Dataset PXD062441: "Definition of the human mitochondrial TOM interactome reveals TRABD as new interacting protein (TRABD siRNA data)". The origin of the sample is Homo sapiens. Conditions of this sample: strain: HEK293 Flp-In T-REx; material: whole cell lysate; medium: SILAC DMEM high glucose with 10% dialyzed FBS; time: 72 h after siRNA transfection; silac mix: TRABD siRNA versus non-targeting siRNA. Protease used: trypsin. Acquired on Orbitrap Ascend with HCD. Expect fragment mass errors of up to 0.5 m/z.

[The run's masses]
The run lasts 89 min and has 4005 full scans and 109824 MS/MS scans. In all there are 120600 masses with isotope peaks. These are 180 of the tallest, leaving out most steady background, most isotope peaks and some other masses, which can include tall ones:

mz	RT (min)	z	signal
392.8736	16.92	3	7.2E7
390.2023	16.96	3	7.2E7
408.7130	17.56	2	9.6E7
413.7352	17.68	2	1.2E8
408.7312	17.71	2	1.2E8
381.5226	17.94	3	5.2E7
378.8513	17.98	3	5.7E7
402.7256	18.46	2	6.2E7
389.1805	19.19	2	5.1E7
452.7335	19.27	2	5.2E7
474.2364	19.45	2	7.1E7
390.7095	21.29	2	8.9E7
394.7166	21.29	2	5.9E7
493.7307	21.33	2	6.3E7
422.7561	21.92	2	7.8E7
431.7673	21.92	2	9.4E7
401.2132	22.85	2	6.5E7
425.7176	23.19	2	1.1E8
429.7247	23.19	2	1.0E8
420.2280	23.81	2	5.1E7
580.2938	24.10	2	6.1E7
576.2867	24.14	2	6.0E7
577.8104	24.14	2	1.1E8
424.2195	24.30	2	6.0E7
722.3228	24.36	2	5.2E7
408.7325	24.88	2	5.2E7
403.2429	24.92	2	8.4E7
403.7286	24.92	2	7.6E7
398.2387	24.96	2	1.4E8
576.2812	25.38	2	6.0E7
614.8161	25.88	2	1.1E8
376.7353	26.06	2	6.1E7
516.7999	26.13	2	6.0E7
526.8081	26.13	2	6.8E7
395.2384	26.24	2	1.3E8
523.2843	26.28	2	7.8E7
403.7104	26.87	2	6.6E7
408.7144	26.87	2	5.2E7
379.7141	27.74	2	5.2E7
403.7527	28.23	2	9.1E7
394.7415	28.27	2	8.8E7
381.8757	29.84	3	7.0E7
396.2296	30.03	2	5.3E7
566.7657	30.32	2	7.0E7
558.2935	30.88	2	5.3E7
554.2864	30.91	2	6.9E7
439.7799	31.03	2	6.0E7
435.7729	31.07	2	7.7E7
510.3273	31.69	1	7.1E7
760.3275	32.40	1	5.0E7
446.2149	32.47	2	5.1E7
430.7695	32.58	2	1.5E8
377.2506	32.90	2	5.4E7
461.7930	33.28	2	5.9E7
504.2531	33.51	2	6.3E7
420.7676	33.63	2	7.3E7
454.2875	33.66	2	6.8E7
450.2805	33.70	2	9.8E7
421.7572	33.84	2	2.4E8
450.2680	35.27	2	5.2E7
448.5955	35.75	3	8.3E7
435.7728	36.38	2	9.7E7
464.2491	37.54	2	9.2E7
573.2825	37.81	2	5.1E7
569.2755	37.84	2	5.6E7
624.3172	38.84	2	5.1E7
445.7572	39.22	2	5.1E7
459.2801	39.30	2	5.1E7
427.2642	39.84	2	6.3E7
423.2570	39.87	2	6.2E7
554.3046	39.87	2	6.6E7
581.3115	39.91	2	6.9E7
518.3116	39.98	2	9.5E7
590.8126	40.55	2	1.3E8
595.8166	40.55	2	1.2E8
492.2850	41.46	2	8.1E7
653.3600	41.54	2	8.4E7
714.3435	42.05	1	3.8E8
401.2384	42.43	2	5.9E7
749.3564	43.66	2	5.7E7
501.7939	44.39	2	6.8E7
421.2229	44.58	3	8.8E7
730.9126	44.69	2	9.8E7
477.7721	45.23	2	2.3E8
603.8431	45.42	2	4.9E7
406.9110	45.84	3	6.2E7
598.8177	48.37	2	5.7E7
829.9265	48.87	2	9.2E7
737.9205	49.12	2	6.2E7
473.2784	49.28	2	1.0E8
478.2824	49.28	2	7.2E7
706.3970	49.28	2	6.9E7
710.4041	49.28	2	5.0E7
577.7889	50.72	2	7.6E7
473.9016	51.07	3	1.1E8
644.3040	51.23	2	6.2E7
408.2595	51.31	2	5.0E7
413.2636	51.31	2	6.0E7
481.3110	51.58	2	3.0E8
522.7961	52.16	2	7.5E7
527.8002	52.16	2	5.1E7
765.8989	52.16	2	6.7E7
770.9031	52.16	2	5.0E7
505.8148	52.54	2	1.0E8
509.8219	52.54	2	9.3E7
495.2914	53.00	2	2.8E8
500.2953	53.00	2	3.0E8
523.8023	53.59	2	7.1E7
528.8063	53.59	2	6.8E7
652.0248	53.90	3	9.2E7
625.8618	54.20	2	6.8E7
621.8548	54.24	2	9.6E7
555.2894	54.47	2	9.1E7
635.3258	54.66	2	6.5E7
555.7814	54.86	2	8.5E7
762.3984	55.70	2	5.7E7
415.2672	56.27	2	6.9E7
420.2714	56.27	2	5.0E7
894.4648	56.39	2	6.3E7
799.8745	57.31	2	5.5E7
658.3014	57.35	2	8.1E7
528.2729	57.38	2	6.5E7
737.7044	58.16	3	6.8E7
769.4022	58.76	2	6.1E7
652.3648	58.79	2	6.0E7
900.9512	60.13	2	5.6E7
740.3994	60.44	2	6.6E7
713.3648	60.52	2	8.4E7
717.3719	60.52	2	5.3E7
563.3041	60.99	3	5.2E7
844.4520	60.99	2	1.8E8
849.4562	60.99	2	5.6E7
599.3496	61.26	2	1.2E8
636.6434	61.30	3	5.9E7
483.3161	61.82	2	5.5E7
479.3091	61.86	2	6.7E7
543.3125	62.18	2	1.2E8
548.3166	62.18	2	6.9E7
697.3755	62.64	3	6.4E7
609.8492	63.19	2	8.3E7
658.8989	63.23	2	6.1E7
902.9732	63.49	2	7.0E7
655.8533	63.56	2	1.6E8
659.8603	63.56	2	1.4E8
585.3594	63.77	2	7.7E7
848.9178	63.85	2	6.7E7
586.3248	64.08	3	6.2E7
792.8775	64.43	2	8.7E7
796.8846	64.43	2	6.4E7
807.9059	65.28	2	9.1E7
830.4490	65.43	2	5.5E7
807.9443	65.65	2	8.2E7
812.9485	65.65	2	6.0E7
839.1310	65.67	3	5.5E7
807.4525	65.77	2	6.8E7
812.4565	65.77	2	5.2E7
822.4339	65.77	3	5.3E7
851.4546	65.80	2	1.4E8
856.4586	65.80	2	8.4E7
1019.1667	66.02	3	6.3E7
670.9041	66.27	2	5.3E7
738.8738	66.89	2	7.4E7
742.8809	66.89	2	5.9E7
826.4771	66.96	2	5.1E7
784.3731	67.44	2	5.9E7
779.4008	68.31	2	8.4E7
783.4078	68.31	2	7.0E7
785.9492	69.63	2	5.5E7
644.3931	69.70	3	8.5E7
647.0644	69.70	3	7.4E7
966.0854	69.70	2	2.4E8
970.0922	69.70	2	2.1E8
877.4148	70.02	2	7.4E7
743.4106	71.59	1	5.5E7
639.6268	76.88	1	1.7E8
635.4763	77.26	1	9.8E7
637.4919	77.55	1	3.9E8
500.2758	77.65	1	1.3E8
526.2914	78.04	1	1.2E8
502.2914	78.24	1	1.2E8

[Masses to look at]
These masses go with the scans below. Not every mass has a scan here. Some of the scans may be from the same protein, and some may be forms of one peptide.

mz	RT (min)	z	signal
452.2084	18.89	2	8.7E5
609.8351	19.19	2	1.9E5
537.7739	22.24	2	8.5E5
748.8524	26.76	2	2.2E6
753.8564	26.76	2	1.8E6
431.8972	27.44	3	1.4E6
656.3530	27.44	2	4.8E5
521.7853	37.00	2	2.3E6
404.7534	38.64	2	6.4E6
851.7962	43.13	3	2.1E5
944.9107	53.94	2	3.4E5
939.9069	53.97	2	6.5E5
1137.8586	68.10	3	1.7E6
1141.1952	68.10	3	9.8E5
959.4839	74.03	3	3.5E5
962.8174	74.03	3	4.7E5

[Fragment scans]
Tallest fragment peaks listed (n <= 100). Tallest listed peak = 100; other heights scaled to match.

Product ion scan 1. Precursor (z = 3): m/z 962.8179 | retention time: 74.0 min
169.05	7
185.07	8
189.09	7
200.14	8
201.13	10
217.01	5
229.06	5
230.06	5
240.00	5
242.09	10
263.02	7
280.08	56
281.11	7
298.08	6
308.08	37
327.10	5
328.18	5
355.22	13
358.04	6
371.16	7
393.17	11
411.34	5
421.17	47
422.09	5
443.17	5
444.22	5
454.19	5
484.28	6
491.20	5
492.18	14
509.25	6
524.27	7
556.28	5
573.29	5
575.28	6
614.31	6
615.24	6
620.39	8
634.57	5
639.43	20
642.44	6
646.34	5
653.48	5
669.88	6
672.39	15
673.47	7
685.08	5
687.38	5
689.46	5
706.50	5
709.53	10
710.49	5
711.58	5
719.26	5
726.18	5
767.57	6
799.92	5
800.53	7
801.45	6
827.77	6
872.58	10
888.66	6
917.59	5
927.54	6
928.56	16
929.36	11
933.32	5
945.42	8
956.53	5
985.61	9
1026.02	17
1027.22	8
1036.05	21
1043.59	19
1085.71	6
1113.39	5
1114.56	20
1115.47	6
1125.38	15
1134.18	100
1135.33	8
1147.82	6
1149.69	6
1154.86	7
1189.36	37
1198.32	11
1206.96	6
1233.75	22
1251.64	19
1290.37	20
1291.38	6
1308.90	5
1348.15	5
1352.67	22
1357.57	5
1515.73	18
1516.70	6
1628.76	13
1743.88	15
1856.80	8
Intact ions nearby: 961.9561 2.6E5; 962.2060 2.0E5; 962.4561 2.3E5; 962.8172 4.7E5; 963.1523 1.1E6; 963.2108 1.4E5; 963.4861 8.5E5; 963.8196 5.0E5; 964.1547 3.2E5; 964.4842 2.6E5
Peptide: C[Carbamidomethyl]FLAQPVTLLDIYTHWQQTSELGR[Label:13C(6)15N(4)], 99%
From: Treacle protein (TCOF1, Q13428)
Marked peaks:
| m/z | ion |
|---|---|
| 185.07 | y(1) |
| 242.09 | y(2) |
| 280.08 | a(2) |
| 308.08 | b(2) |
| 355.22 | y(3) |
| 393.17 | a(3) |
| 421.17 | b(3) |
| 422.09 | b(3) isotope |
| 484.28 | y(4) |
| 492.18 | b(4) |
| 620.39 | b(5) |
| 672.39 | y(6) |
| 673.47 | y(6) isotope |
| 800.53 | y(7) |
| 872.58 | y(14)^2 |
| 917.59 | b(8) |
| 928.56 | y(8) |
| 985.61 | y(16)^2 |
| 1036.05 | y(17)^2 |
| 1085.71 | y(18)^2 |
| 1114.56 | y(9) |
| 1115.47 | y(9) isotope |
| 1134.18 | y(19)^2 |
| 1189.36 | y(20)-H2O^2 |
| 1198.32 | y(20)^2 |
| 1233.75 | y(21)^2 |
| 1251.64 | y(10) |
| 1290.37 | y(22)^2 |
| 1352.67 | y(11) |
| 1515.73 | y(12) |
| 1516.70 | y(12) isotope |
| 1628.76 | y(13) |
| 1743.88 | y(14) |

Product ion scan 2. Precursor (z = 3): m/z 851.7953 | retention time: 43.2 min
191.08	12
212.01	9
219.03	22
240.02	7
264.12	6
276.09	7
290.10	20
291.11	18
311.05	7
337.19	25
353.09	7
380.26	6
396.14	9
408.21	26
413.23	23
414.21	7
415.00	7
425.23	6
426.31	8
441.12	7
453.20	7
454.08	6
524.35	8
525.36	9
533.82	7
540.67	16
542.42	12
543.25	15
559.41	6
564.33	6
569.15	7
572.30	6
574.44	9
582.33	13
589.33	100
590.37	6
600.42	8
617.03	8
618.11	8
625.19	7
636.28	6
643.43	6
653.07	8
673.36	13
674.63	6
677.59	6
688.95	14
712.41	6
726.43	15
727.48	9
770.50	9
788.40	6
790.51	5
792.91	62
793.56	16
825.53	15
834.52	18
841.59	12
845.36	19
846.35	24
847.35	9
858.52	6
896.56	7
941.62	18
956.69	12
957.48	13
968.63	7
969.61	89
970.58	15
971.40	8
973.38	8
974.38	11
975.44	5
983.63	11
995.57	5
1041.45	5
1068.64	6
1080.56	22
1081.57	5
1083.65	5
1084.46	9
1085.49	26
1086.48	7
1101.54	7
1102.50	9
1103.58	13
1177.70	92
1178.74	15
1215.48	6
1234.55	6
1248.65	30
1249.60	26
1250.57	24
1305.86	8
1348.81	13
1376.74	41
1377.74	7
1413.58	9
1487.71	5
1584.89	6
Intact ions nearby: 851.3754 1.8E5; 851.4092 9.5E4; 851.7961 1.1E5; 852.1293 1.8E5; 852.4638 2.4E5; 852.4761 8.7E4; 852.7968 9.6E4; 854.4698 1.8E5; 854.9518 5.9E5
Peptide: AAPR[Label:13C(6)15N(4)]PAPVAQPPAAAPPSAVGSSAAAPR[Label:13C(6)15N(4)], 99%
From: Coiled-coil-helix-coiled-coil-helix domain-containing protein 2 (CHCHD2, Q9Y6H1) (or a close relative)
Marked peaks:
| m/z | ion |
|---|---|
| 240.02 | b(3) |
| 264.12 | y(2)-H2O |
| 413.23 | y(9)^2 |
| 533.82 | b(11)^2 |
| 564.33 | y(6)-H2O |
| 574.44 | b(6) |
| 582.33 | y(6) |
| 589.33 | y(13)^2 |
| 618.11 | b(13)^2 |
| 643.43 | a(7) |
| 688.95 | b(15)^2 |
| 726.43 | y(8) |
| 727.48 | y(8) isotope |
| 770.50 | b(8) |
| 792.91 | y(18)^2 |
| 825.53 | y(9) |
| 841.59 | b(9) |
| 896.56 | y(10) |
| 941.62 | a(10) |
| 969.61 | b(10) |
| 970.58 | b(10) isotope |
| 983.63 | y(11) |
| 1080.56 | y(12) |
| 1081.57 | y(12) isotope |
| 1177.70 | y(13) |
| 1178.74 | y(13) isotope |
| 1248.65 | y(14) |
| 1249.60 | y(14) isotope |
| 1305.86 | b(14) |
| 1376.74 | b(15) |
| 1377.74 | b(15) isotope |
| 1487.71 | y(17) |
| 1584.89 | y(18) |

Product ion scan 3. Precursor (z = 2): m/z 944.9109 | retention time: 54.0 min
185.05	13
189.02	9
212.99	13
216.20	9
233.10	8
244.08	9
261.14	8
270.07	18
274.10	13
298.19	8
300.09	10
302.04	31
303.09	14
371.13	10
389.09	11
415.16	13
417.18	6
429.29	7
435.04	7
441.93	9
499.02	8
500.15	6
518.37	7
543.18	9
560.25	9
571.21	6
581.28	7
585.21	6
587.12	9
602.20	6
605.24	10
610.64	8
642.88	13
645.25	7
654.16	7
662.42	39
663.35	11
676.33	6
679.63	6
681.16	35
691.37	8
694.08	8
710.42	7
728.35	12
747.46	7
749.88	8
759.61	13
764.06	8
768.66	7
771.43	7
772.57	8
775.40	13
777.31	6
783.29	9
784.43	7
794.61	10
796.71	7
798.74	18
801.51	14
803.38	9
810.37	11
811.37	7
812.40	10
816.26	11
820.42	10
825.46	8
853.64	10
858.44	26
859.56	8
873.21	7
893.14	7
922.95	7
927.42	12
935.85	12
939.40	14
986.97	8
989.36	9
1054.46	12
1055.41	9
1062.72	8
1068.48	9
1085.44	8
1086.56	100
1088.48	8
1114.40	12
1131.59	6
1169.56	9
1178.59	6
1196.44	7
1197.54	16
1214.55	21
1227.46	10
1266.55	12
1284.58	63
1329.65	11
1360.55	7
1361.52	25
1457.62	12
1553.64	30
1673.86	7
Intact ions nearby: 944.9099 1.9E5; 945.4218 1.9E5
Peptide: NTSEQDQPMGGWEMIR[Label:13C(6)15N(4)], 99%
From: Lamin-B1 (LMNB1, P20700)
Marked peaks:
| m/z | ion |
|---|---|
| 185.05 | y(1) |
| 216.20 | b(2) |
| 298.19 | y(2) |
| 303.09 | b(3) |
| 415.16 | b(4)-NH3 |
| 429.29 | y(3) |
| 543.18 | b(5)-NH3 |
| 560.25 | b(5) |
| 775.40 | a(7) |
| 783.29 | y(6)-H2O |
| 801.51 | y(6) |
| 803.38 | b(7) |
| 858.44 | y(7) |
| 859.56 | y(7) isotope |
| 935.85 | parent-H2O^2 |
| 989.36 | y(8) |
| 1068.48 | y(9)-H2O |
| 1086.56 | y(9) |
| 1088.48 | b(10) |
| 1197.54 | y(10)-NH3 |
| 1214.55 | y(10) |
| 1329.65 | y(11) |
| 1457.62 | y(12) |
| 1673.86 | y(14) |

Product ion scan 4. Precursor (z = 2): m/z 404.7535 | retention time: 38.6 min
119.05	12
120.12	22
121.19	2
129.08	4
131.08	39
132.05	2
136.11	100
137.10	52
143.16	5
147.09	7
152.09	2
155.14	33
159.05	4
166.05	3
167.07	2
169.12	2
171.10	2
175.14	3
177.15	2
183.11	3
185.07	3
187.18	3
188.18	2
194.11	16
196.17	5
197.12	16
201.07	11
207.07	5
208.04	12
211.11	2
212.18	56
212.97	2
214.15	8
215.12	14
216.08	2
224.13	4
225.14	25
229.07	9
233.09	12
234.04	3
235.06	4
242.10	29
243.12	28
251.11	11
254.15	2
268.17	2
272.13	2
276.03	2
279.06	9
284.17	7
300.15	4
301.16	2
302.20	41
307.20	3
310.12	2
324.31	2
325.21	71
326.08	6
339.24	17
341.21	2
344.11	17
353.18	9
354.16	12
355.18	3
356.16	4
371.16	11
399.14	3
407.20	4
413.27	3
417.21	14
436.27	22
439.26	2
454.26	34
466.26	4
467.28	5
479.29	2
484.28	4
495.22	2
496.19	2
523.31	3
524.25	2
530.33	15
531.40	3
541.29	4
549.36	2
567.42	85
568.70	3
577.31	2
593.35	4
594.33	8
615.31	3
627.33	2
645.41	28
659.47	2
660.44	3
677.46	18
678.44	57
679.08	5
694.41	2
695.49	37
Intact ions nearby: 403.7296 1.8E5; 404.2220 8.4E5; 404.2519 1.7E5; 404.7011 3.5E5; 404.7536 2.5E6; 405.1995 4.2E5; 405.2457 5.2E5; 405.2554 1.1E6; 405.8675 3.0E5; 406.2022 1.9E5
Peptide: LQIELGK[Label:13C(6)15N(2)], 50%; alternatively LQIEIGK[Label:13C(6)15N(2)], 50%
These differ only by I and L, which have the same mass.
From: Lamin-B1 (LMNB1, P20700) (or a close relative)
Marked peaks, taking the likeliest candidate:
| m/z | ion |
|---|---|
| 155.14 | y(1) |
| 194.11 | y(2)-H2O |
| 212.18 | y(2) |
| 214.15 | a(2) |
| 224.13 | b(2)-H2O |
| 225.14 | b(2)-NH3 |
| 242.10 | b(2) |
| 307.20 | y(3)-H2O |
| 325.21 | y(3) |
| 436.27 | y(4)-H2O |
| 454.26 | y(4) |
| 466.26 | b(4)-H2O |
| 467.28 | b(4)-NH3 |
| 484.28 | b(4) |
| 549.36 | y(5)-H2O |
| 567.42 | y(5) |
| 677.46 | y(6)-H2O |
| 695.49 | y(6) |

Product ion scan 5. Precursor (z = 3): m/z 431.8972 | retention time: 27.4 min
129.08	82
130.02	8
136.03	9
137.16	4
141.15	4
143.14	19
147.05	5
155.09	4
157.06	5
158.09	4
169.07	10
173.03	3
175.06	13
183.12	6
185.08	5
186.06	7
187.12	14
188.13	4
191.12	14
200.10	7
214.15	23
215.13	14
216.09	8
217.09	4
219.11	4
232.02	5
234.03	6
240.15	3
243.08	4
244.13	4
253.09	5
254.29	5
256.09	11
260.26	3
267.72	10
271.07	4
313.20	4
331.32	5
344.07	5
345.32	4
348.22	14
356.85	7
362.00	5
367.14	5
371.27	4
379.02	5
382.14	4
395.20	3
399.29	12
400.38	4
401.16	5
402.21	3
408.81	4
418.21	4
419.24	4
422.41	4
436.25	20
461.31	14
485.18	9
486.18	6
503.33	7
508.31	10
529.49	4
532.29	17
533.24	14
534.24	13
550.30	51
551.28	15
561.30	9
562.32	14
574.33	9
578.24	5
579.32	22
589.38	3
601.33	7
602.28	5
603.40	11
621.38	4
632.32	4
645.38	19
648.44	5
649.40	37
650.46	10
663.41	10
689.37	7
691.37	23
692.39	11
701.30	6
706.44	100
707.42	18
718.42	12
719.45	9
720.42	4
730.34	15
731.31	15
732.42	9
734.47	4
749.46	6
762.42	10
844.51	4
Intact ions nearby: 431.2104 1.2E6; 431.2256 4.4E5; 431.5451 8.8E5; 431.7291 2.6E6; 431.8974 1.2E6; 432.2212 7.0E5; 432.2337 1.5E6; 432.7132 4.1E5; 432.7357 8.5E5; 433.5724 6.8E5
Peptide: LREYEAALNSK, 99%
From: Lamin-B1 (LMNB1, P20700)
Marked peaks:
| m/z | ion |
|---|---|
| 129.08 | y(1)-H2O |
| 136.03 | immonium Y |
| 147.05 | y(1) |
| 348.22 | y(3) |
| 371.27 | a(3) |
| 399.29 | b(3) |
| 400.38 | b(3) isotope |
| 461.31 | y(4) |
| 532.29 | y(5) |
| 562.32 | b(4) |
| 574.33 | b(10)^2 |
| 603.40 | y(6) |
| 691.37 | b(5) |
| 692.39 | b(5) isotope |
| 762.42 | b(6) |

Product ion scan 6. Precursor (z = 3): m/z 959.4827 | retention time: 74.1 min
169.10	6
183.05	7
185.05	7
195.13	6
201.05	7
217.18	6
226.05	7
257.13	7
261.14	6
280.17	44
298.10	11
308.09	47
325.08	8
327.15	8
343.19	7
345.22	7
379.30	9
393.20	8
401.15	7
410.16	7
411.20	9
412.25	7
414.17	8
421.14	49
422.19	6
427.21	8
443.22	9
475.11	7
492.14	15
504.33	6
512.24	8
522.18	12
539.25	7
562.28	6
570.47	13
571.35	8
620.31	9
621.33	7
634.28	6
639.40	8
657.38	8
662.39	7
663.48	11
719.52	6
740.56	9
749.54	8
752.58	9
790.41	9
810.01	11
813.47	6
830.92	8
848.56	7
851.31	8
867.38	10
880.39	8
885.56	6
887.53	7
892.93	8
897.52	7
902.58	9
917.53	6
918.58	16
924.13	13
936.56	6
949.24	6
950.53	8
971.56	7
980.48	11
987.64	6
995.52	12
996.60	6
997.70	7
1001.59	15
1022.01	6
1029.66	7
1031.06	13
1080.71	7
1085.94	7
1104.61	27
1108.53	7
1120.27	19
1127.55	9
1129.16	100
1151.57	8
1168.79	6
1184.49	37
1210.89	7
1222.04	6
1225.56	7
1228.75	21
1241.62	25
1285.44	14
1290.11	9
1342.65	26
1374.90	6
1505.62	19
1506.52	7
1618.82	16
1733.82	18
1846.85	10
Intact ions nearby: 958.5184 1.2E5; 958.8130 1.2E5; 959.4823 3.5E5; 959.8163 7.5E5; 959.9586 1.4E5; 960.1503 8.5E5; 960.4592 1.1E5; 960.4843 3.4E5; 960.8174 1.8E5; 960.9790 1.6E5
Relative to scan 1, this peptide measures about 10.01 Da lighter. Recurring here: scan 1's b(2), b(3), b(4), b(5) and b(8). Shifted by that mass: that scan's y(3) to 345.22, y(6) to 662.39, y(7) to 790.41, y(8) to 918.58, y(9) to 1104.61.
Peptide: C[Carbamidomethyl]FLAQPVTLLDIYTHWQQTSELGR, 99%
From: Treacle protein (TCOF1, Q13428)
Marked peaks:
| m/z | ion |
|---|---|
| 280.17 | a(2) |
| 308.09 | b(2) |
| 327.15 | y(3)-H2O |
| 345.22 | y(3) |
| 393.20 | a(3) |
| 421.14 | b(3) |
| 422.19 | b(3) isotope |
| 492.14 | b(4) |
| 620.31 | b(5) |
| 662.39 | y(6) |
| 790.41 | y(7) |
| 810.01 | y(13)^2 |
| 867.38 | y(14)^2 |
| 917.53 | b(8) |
| 918.58 | y(8) |
| 924.13 | y(15)^2 |
| 980.48 | y(16)^2 or b(16)^2 |
| 1022.01 | y(17)-H2O^2 |
| 1031.06 | y(17)^2 |
| 1080.71 | y(18)^2 |
| 1104.61 | y(9) |
| 1120.27 | y(19)-H2O^2 |
| 1129.16 | y(19)^2 |
| 1184.49 | y(20)-H2O^2 or y(20)-NH3^2 |
| 1228.75 | y(21)^2 |
| 1241.62 | y(10) |
| 1285.44 | y(22)^2 |
| 1342.65 | y(11) |
| 1505.62 | y(12) |
| 1506.52 | y(12) isotope |
| 1618.82 | y(13) |
| 1733.82 | y(14) |
| 1846.85 | y(15) |

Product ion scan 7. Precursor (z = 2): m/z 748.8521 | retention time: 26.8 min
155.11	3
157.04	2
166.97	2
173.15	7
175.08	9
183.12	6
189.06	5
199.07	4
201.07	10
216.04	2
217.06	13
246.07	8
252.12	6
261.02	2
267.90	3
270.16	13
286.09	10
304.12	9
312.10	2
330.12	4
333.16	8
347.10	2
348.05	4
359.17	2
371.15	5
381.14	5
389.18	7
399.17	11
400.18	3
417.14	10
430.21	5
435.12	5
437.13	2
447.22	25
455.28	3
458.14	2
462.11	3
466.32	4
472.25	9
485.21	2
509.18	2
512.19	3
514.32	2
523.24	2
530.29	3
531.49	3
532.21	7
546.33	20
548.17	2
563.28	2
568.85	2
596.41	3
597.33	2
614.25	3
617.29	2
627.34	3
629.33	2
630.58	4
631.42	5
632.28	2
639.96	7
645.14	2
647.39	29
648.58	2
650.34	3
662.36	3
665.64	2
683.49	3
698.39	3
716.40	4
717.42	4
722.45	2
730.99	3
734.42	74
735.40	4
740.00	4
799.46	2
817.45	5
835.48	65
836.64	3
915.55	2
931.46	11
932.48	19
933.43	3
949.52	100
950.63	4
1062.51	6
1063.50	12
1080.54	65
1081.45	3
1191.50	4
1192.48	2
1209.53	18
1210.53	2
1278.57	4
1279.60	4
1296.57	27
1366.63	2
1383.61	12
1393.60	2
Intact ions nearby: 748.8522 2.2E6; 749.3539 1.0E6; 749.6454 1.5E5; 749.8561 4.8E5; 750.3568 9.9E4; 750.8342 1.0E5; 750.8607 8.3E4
Peptide: LSSEMNTSTVNSAR, 99%
From: Lamin-B1 (LMNB1, P20700)
Marked peaks:
| m/z | ion |
|---|---|
| 157.04 | y(1)-H2O |
| 173.15 | a(2) |
| 175.08 | y(1) |
| 183.12 | b(2)-H2O |
| 201.07 | b(2) |
| 246.07 | y(2) |
| 270.16 | b(3)-H2O |
| 333.16 | y(3) |
| 389.18 | a(4) |
| 399.17 | b(4)-H2O |
| 417.14 | b(4) |
| 430.21 | y(4)-NH3 |
| 447.22 | y(4) |
| 530.29 | b(5)-H2O |
| 546.33 | y(5) |
| 548.17 | b(5) |
| 629.33 | y(6)-H2O |
| 647.39 | y(6) |
| 648.58 | y(6) isotope |
| 662.36 | b(6) |
| 716.40 | y(7)-H2O |
| 717.42 | y(7)-NH3 |
| 734.42 | y(7) |
| 817.45 | y(8)-H2O |
| 835.48 | y(8) |
| 836.64 | y(8) isotope |
| 931.46 | y(9)-H2O |
| 932.48 | y(9)-NH3 |
| 949.52 | y(9) |
| 950.63 | y(9) isotope |
| 1062.51 | y(10)-H2O |
| 1063.50 | y(10)-NH3 |
| 1080.54 | y(10) |
| 1081.45 | y(10) isotope |
| 1191.50 | y(11)-H2O |
| 1209.53 | y(11) |
| 1210.53 | y(11) isotope |
| 1278.57 | y(12)-H2O |
| 1279.60 | y(12)-NH3 |
| 1296.57 | y(12) |
| 1366.63 | y(13)-NH3 |
| 1383.61 | y(13) |

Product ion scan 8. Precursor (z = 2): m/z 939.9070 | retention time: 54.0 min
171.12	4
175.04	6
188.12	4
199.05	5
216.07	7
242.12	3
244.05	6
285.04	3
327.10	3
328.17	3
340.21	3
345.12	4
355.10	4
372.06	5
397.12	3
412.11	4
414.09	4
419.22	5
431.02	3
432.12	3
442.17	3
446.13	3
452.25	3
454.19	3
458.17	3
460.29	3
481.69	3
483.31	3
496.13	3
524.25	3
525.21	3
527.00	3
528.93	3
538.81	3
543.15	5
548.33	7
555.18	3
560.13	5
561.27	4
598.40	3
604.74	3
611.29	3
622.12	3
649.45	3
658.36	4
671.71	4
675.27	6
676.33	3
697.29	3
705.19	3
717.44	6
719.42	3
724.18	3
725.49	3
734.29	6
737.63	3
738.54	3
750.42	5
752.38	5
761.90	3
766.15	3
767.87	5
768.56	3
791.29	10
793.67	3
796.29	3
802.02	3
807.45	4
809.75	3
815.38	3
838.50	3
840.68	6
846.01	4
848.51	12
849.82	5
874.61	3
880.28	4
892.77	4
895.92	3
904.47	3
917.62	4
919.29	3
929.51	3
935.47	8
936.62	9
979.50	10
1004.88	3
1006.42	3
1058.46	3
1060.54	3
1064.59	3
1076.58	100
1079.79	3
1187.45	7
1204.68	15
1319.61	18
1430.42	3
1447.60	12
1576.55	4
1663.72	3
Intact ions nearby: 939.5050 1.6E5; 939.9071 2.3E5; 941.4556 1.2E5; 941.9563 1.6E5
Against scan 3, this peptide measures about 10.01 Da lighter. Shared peaks include that scan's b(2) and b(5). Shifted by that mass: that scan's y(1) to 175.04, y(3) to 419.22, y(6) to 791.29, y(7) to 848.51, y(8) to 979.50.
Peptide: NTSEQDQPMGGWEMIR, 99%
From: Lamin-B1 (LMNB1, P20700)
Marked peaks:
| m/z | ion |
|---|---|
| 175.04 | y(1) |
| 188.12 | a(2) |
| 199.05 | b(2)-NH3 |
| 216.07 | b(2) |
| 285.04 | b(3)-H2O |
| 414.09 | b(4)-H2O |
| 419.22 | y(3) |
| 432.12 | b(4) |
| 543.15 | b(5)-NH3 |
| 548.33 | y(4) |
| 560.13 | b(5) |
| 658.36 | b(6)-NH3 |
| 675.27 | b(6) |
| 676.33 | b(6) isotope |
| 717.44 | y(5)-NH3 |
| 734.29 | y(5) |
| 791.29 | y(6) |
| 848.51 | y(7) |
| 979.50 | y(8) |
| 1058.46 | y(9)-H2O |
| 1076.58 | y(9) |
| 1204.68 | y(10) |
| 1319.61 | y(11) |
| 1447.60 | y(12) |
| 1663.72 | y(14) |

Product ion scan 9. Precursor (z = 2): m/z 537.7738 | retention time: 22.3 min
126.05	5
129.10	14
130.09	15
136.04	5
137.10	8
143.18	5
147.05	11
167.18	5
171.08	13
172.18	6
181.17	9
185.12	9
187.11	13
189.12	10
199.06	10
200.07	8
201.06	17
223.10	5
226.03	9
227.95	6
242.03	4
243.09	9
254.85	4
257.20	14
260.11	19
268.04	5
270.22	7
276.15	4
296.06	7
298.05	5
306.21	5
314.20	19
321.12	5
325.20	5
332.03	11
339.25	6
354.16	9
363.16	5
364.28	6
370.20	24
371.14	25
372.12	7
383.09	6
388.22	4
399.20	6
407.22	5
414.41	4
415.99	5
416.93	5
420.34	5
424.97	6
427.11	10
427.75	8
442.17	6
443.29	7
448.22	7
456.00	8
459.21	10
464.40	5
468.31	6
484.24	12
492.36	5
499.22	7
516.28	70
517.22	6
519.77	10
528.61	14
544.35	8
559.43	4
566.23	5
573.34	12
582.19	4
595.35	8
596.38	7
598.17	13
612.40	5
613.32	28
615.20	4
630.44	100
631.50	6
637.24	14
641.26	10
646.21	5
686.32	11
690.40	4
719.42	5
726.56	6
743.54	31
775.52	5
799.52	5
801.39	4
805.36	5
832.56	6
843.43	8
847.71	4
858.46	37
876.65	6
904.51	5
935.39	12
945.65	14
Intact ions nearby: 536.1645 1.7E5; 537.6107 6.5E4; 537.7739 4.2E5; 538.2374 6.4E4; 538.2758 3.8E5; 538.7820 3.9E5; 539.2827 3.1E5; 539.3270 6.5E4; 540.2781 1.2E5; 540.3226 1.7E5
Peptide: ESDLNGAQIK, 99%
From: Lamin-B1 (LMNB1, P20700)
Marked peaks:
| m/z | ion |
|---|---|
| 129.10 | y(1)-H2O |
| 130.09 | y(1)-NH3 |
| 147.05 | y(1) |
| 189.12 | a(2) |
| 199.06 | b(2)-H2O |
| 243.09 | y(2)-NH3 |
| 260.11 | y(2) |
| 314.20 | b(3)-H2O |
| 332.03 | b(3) |
| 370.20 | y(3)-H2O |
| 371.14 | y(3)-NH3 |
| 372.12 | y(3)-NH3 isotope |
| 388.22 | y(3) |
| 427.11 | b(4)-H2O |
| 459.21 | y(4) |
| 499.22 | y(5)-NH3 |
| 516.28 | y(5) |
| 517.22 | y(5) isotope |
| 528.61 | parent-H2O^2 |
| 598.17 | b(6)-H2O |
| 613.32 | y(6)-NH3 |
| 630.44 | y(6) |
| 631.50 | y(6) isotope |
| 743.54 | y(7) |
| 858.46 | y(8) |
| 945.65 | y(9) |

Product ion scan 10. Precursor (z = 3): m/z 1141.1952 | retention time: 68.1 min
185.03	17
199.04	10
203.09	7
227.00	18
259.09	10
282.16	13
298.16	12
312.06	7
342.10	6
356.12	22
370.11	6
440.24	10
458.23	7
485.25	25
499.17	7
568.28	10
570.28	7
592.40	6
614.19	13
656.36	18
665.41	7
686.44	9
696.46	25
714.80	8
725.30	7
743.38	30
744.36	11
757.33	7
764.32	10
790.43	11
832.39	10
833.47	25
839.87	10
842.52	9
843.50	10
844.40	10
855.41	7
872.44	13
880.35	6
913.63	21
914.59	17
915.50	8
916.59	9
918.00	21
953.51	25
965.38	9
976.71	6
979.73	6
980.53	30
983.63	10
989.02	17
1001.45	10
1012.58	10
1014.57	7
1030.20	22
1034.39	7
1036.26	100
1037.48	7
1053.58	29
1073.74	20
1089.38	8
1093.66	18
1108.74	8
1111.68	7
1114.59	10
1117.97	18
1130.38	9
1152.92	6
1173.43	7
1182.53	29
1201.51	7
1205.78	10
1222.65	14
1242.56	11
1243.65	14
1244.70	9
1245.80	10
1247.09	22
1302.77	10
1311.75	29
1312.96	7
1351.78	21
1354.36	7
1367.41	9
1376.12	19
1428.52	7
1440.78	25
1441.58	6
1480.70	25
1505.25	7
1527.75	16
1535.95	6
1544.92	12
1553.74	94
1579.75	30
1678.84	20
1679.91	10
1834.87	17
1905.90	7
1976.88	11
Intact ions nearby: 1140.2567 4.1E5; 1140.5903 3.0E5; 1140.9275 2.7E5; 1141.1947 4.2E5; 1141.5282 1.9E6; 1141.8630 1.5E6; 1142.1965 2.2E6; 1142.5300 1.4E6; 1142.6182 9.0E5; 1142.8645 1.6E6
Peptide: TTIPEEEEEEEEAAGVVVEEELFHQQGTPR[Label:13C(6)15N(4)], 99%
From: Lamin-B1 (LMNB1, P20700)
Marked peaks:
| m/z | ion |
|---|---|
| 203.09 | b(2) |
| 282.16 | y(2) |
| 298.16 | b(3)-H2O |
| 440.24 | y(4) |
| 568.28 | y(5) |
| 696.46 | y(6) |
| 790.43 | y(13)^2 |
| 833.47 | y(7) |
| 839.87 | y(14)^2 |
| 872.44 | b(16)^2 |
| 918.00 | y(16)^2 or y(24)^3 |
| 953.51 | y(17)^2 |
| 980.53 | y(8) |
| 989.02 | y(18)^2 |
| 1036.26 | b(19)^2 or y(27)^3 |
| 1053.58 | y(19)^2 |
| 1093.66 | y(9) |
| 1117.97 | y(20)^2 |
| 1182.53 | y(21)^2 |
| 1222.65 | y(10) |
| 1247.09 | y(22)^2 |
| 1302.77 | y(23)-H2O^2 |
| 1311.75 | y(23)^2 |
| 1351.78 | y(11) |
| 1376.12 | y(24)^2 |
| 1440.78 | y(25)^2 |
| 1480.70 | y(12) |
| 1505.25 | y(26)^2 |
| 1544.92 | y(27)-H2O^2 |
| 1553.74 | y(27)^2 |
| 1579.75 | y(13) |
| 1678.84 | y(14) |
| 1679.91 | y(14) isotope |
| 1834.87 | y(16) |
| 1905.90 | y(17) |

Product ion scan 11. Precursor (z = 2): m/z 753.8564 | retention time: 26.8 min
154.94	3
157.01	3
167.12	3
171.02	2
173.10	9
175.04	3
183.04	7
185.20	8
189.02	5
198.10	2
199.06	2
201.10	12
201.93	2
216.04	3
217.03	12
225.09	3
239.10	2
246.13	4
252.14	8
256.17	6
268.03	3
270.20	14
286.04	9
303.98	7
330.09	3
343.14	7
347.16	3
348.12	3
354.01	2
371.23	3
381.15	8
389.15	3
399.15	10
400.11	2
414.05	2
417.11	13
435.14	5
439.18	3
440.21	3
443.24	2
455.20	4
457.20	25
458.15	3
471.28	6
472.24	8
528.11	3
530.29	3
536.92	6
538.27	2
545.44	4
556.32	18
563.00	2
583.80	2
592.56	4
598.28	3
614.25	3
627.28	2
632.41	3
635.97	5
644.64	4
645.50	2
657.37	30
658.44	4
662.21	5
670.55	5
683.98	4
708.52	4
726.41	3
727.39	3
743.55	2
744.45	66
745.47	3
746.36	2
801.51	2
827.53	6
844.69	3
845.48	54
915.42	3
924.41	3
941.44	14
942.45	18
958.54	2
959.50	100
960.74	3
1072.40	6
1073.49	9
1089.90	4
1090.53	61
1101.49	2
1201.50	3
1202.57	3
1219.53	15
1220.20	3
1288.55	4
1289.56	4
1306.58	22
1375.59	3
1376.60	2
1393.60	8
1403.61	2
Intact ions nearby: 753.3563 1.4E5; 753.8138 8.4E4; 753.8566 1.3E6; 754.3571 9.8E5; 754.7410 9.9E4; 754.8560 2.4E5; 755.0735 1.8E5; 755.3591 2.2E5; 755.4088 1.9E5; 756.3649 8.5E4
Compared with scan 7, this peptide measures about 10.01 Da heavier. Shared peaks include that scan's b(2), b(4) and b(6). Moved by the same mass: scan 7's y(1) to 185.20, y(2) to 256.17, y(3) to 343.14, y(4) to 457.20, y(5) to 556.32.
Peptide: LSSEMNTSTVNSAR[Label:13C(6)15N(4)], 99%
From: Lamin-B1 (LMNB1, P20700)
Marked peaks:
| m/z | ion |
|---|---|
| 167.12 | y(1)-H2O |
| 173.10 | a(2) |
| 183.04 | b(2)-H2O |
| 185.20 | y(1) |
| 201.10 | b(2) |
| 239.10 | y(2)-NH3 |
| 256.17 | y(2) |
| 270.20 | b(3)-H2O |
| 343.14 | y(3) |
| 389.15 | a(4) |
| 399.15 | b(4)-H2O |
| 400.11 | b(4)-H2O isotope |
| 417.11 | b(4) |
| 440.21 | y(4)-NH3 |
| 457.20 | y(4) |
| 458.15 | y(4) isotope |
| 530.29 | b(5)-H2O |
| 538.27 | y(5)-H2O |
| 556.32 | y(5) |
| 657.37 | y(6) |
| 658.44 | y(6) isotope |
| 662.21 | b(6) |
| 726.41 | y(7)-H2O |
| 727.39 | y(7)-NH3 |
| 744.45 | y(7) |
| 745.47 | y(7) isotope |
| 845.48 | y(8) |
| 941.44 | y(9)-H2O |
| 942.45 | y(9)-NH3 |
| 959.50 | y(9) |
| 1073.49 | y(10)-NH3 |
| 1090.53 | y(10) |
| 1201.50 | y(11)-H2O |
| 1219.53 | y(11) |
| 1288.55 | y(12)-H2O |
| 1306.58 | y(12) |
| 1375.59 | y(13)-H2O |
| 1393.60 | y(13) |

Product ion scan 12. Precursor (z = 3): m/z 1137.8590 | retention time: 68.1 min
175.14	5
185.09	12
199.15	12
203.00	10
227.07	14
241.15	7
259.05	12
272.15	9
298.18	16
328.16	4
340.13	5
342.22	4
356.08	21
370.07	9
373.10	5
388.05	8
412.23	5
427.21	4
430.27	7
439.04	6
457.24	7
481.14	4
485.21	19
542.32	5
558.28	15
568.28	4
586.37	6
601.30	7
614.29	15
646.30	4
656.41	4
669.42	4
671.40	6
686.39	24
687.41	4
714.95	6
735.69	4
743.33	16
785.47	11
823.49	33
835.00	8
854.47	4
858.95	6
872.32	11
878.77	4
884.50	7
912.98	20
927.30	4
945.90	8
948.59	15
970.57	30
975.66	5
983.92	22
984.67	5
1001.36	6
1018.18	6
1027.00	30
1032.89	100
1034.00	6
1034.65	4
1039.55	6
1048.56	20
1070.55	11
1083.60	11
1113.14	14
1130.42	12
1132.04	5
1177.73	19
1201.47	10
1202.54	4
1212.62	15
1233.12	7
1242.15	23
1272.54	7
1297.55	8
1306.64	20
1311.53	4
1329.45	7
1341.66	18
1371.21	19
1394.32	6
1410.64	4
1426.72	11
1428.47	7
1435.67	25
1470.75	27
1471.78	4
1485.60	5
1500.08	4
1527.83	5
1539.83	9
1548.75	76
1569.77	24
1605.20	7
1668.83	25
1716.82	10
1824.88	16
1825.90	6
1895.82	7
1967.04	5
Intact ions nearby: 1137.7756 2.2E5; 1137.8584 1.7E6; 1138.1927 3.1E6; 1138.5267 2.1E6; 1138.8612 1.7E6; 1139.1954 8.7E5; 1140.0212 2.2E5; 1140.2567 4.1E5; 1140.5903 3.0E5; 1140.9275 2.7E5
Compared with scan 10, this peptide measures about 10.01 Da lighter. The peaks in common include that scan's b(2) and b(16)^2. Shifted by that mass: that scan's y(2) to 272.15, y(4) to 430.27, y(5) to 558.28, y(6) to 686.39, y(7) to 823.49.
Peptide: TTIPEEEEEEEEAAGVVVEEELFHQQGTPR, 99%
From: Lamin-B1 (LMNB1, P20700)
Marked peaks:
| m/z | ion |
|---|---|
| 185.09 | b(2)-H2O |
| 203.00 | b(2) |
| 272.15 | y(2) |
| 298.18 | b(3)-H2O |
| 373.10 | y(3) |
| 430.27 | y(4) |
| 542.32 | b(5) |
| 558.28 | y(5) |
| 669.42 | y(6)-NH3 |
| 686.39 | y(6) |
| 687.41 | y(6) isotope |
| 785.47 | y(13)^2 or y(21)^3 |
| 823.49 | y(7) |
| 835.00 | y(14)^2 |
| 872.32 | b(16)^2 |
| 884.50 | y(15)^2 |
| 912.98 | y(16)^2 or b(17)-H2O^2 |
| 948.59 | y(17)^2 |
| 970.57 | y(8) |
| 983.92 | y(18)^2 |
| 1027.00 | b(19)-H2O^2 |
| 1032.89 | y(27)^3 |
| 1039.55 | y(19)-H2O^2 |
| 1048.56 | y(19)^2 |
| 1070.55 | y(28)^3 |
| 1083.60 | y(9) |
| 1113.14 | y(20)^2 |
| 1177.73 | y(21)^2 |
| 1212.62 | y(10) |
| 1233.12 | y(22)-H2O^2 |
| 1242.15 | y(22)^2 |
| 1306.64 | y(23)^2 |
| 1341.66 | y(11) |
| 1371.21 | y(24)^2 |
| 1426.72 | y(25)-H2O^2 |
| 1435.67 | y(25)^2 |
| 1470.75 | y(12) |
| 1471.78 | y(12) isotope |
| 1539.83 | y(27)-H2O^2 |
| 1548.75 | y(27)^2 |
| 1569.77 | y(13) |
| 1605.20 | y(28)^2 |
| 1668.83 | y(14) |
| 1824.88 | y(16) |
| 1825.90 | y(16) isotope |
| 1967.04 | y(18) |

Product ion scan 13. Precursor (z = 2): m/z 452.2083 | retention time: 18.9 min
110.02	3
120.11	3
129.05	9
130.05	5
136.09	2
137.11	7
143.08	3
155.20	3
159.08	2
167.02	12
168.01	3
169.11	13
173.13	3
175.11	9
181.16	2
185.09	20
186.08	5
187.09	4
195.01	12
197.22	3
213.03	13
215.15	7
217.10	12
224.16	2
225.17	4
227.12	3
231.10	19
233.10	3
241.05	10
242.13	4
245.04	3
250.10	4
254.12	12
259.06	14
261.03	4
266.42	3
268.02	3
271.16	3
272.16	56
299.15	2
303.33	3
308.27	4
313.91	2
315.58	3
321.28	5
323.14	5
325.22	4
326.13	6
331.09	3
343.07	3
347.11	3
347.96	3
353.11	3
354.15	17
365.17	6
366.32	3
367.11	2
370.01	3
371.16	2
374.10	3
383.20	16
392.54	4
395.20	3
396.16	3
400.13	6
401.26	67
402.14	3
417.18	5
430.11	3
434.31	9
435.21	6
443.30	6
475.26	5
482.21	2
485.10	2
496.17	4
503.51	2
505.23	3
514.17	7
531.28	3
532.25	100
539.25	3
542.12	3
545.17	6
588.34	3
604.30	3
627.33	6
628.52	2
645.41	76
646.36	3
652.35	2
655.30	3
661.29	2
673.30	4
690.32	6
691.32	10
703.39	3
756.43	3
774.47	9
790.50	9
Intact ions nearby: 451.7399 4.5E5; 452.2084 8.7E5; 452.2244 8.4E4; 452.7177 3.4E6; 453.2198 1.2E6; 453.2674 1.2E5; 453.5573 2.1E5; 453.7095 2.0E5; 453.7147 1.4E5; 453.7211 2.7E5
Peptide: EELMESR[Label:13C(6)15N(4)], 99%
From: Lamin-B1 (LMNB1, P20700)
Marked peaks:
| m/z | ion |
|---|---|
| 167.02 | y(1)-H2O |
| 185.09 | y(1) |
| 231.10 | a(2) |
| 241.05 | b(2)-H2O |
| 254.12 | y(2)-H2O |
| 259.06 | b(2) |
| 272.16 | y(2) |
| 354.15 | b(3)-H2O |
| 383.20 | y(3)-H2O |
| 401.26 | y(3) |
| 402.14 | y(3) isotope |
| 532.25 | y(4) |
| 627.33 | y(5)-H2O |
| 628.52 | y(5)-H2O isotope |
| 645.41 | y(5) |
| 646.36 | y(5) isotope |
| 691.32 | a(6) |
| 774.47 | y(6) |

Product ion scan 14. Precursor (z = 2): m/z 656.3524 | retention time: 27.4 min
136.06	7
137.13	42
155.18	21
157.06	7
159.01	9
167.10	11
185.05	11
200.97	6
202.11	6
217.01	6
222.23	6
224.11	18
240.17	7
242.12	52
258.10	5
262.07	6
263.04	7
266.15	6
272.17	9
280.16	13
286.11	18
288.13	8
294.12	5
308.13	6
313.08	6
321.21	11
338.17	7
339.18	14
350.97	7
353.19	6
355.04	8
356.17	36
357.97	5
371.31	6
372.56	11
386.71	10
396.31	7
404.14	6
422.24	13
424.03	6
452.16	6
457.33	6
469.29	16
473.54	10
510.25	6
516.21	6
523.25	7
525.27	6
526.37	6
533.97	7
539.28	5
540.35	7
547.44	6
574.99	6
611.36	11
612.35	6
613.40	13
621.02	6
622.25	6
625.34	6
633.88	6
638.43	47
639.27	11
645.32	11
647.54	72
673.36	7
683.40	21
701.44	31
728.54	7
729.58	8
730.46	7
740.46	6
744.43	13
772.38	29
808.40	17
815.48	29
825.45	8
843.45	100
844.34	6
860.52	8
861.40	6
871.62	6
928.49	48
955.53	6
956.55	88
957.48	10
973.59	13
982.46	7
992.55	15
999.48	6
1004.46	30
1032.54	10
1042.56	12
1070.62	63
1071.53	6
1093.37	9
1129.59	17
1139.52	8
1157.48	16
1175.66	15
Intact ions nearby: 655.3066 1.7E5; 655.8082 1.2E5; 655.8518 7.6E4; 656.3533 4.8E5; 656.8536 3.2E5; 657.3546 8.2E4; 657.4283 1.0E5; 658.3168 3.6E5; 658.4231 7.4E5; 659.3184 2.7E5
Peptide: LR[Label:13C(6)15N(4)]EYEAALNSK[Label:13C(6)15N(2)], 99%
From: Lamin-B1 (LMNB1, P20700)
Marked peaks:
| m/z | ion |
|---|---|
| 136.06 | immonium Y |
| 137.13 | y(1)-H2O |
| 155.18 | y(1) |
| 224.11 | y(2)-H2O |
| 242.12 | y(2) |
| 280.16 | b(2) |
| 338.17 | y(3)-H2O |
| 339.18 | y(3)-NH3 |
| 356.17 | y(3) |
| 386.71 | b(6)^2 |
| 422.24 | b(7)^2 |
| 469.29 | y(4) |
| 523.25 | y(5)-NH3 |
| 540.35 | y(5) |
| 611.36 | y(6) |
| 647.54 | parent-H2O^2 |
| 673.36 | a(5) |
| 683.40 | b(5)-H2O |
| 701.44 | b(5) |
| 740.46 | y(7) |
| 744.43 | a(6) |
| 772.38 | b(6) |
| 815.48 | a(7) |
| 825.45 | b(7)-H2O |
| 843.45 | b(7) |
| 844.34 | b(7) isotope |
| 956.55 | b(8) |
| 957.48 | b(8) isotope |
| 1032.54 | y(9) |
| 1042.56 | a(9) |
| 1070.62 | b(9) |
| 1071.53 | b(9) isotope |
| 1129.59 | a(10) |
| 1139.52 | b(10)-H2O |
| 1157.48 | b(10) |

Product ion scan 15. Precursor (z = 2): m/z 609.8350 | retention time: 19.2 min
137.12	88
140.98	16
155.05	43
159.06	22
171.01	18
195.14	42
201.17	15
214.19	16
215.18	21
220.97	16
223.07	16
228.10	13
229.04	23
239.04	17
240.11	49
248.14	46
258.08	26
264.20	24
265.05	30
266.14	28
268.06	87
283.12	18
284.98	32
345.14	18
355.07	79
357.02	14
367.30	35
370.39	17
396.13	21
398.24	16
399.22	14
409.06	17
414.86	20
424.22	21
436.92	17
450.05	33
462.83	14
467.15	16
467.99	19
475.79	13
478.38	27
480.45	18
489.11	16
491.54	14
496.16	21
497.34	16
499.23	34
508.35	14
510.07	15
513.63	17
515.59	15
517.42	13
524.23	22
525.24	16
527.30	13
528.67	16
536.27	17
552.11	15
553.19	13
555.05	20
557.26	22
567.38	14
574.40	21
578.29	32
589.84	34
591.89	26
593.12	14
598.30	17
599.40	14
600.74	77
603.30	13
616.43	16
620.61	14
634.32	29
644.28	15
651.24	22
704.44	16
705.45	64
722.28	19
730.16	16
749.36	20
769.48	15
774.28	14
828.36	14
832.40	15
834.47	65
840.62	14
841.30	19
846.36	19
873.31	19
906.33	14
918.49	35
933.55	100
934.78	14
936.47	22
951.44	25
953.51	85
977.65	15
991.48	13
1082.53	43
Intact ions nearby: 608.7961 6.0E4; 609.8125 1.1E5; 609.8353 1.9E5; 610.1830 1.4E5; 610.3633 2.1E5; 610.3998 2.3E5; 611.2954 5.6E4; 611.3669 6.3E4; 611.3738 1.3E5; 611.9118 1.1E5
Peptide: K[Label:13C(6)15N(2)]ESDLNGAQIK[Label:13C(6)15N(2)], 99%
From: Lamin-B1 (LMNB1, P20700)
Marked peaks:
| m/z | ion |
|---|---|
| 137.12 | y(1)-H2O |
| 155.05 | y(1) |
| 248.14 | b(2)-H2O |
| 266.14 | b(2) |
| 268.06 | y(2) |
| 396.13 | y(3) |
| 524.23 | y(5) |
| 600.74 | parent-H2O^2 |
| 936.47 | y(9)-NH3 |
| 951.44 | b(9) |
| 953.51 | y(9) |
| 1082.53 | y(10) |

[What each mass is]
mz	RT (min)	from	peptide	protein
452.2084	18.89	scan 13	EELMESR[Label:13C(6)15N(4)]	LMNB1
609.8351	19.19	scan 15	K[Label:13C(6)15N(2)]ESDLNGAQIK[Label:13C(6)15N(2)]	LMNB1
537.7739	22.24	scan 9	ESDLNGAQIK	LMNB1
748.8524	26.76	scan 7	LSSEMNTSTVNSAR	LMNB1
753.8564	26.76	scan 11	LSSEMNTSTVNSAR[Label:13C(6)15N(4)]	LMNB1
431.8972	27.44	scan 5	LREYEAALNSK	LMNB1
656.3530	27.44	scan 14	LR[Label:13C(6)15N(4)]EYEAALNSK[Label:13C(6)15N(2)]	LMNB1
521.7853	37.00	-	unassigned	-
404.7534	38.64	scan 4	LQIELGK[Label:13C(6)15N(2)] (I or L uncertain)	LMNB1 (or a close relative)
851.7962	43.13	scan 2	AAPR[Label:13C(6)15N(4)]PAPVAQPPAAAPPSAVGSSAAAPR[Label:13C(6)15N(4)]	CHCHD2 (or a close relative)
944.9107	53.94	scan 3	NTSEQDQPMGGWEMIR[Label:13C(6)15N(4)]	LMNB1
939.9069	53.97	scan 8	NTSEQDQPMGGWEMIR	LMNB1
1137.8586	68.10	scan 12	TTIPEEEEEEEEAAGVVVEEELFHQQGTPR	LMNB1
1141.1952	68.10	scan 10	TTIPEEEEEEEEAAGVVVEEELFHQQGTPR[Label:13C(6)15N(4)]	LMNB1
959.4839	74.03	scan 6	C[Carbamidomethyl]FLAQPVTLLDIYTHWQQTSELGR	TCOF1
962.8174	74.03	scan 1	C[Carbamidomethyl]FLAQPVTLLDIYTHWQQTSELGR[Label:13C(6)15N(4)]	TCOF1

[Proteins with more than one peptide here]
- Scans 3, 4, 5, 7, 8, 9, 10, 11, 12, 13, 14 and 15: 8 peptides of Lamin-B1 (LMNB1, P20700). These scans cover residues 103-109, 124-145, 277-297, 458-473 and 548-577 of its 586 residues. 1 of the peptides could also come from a close relative.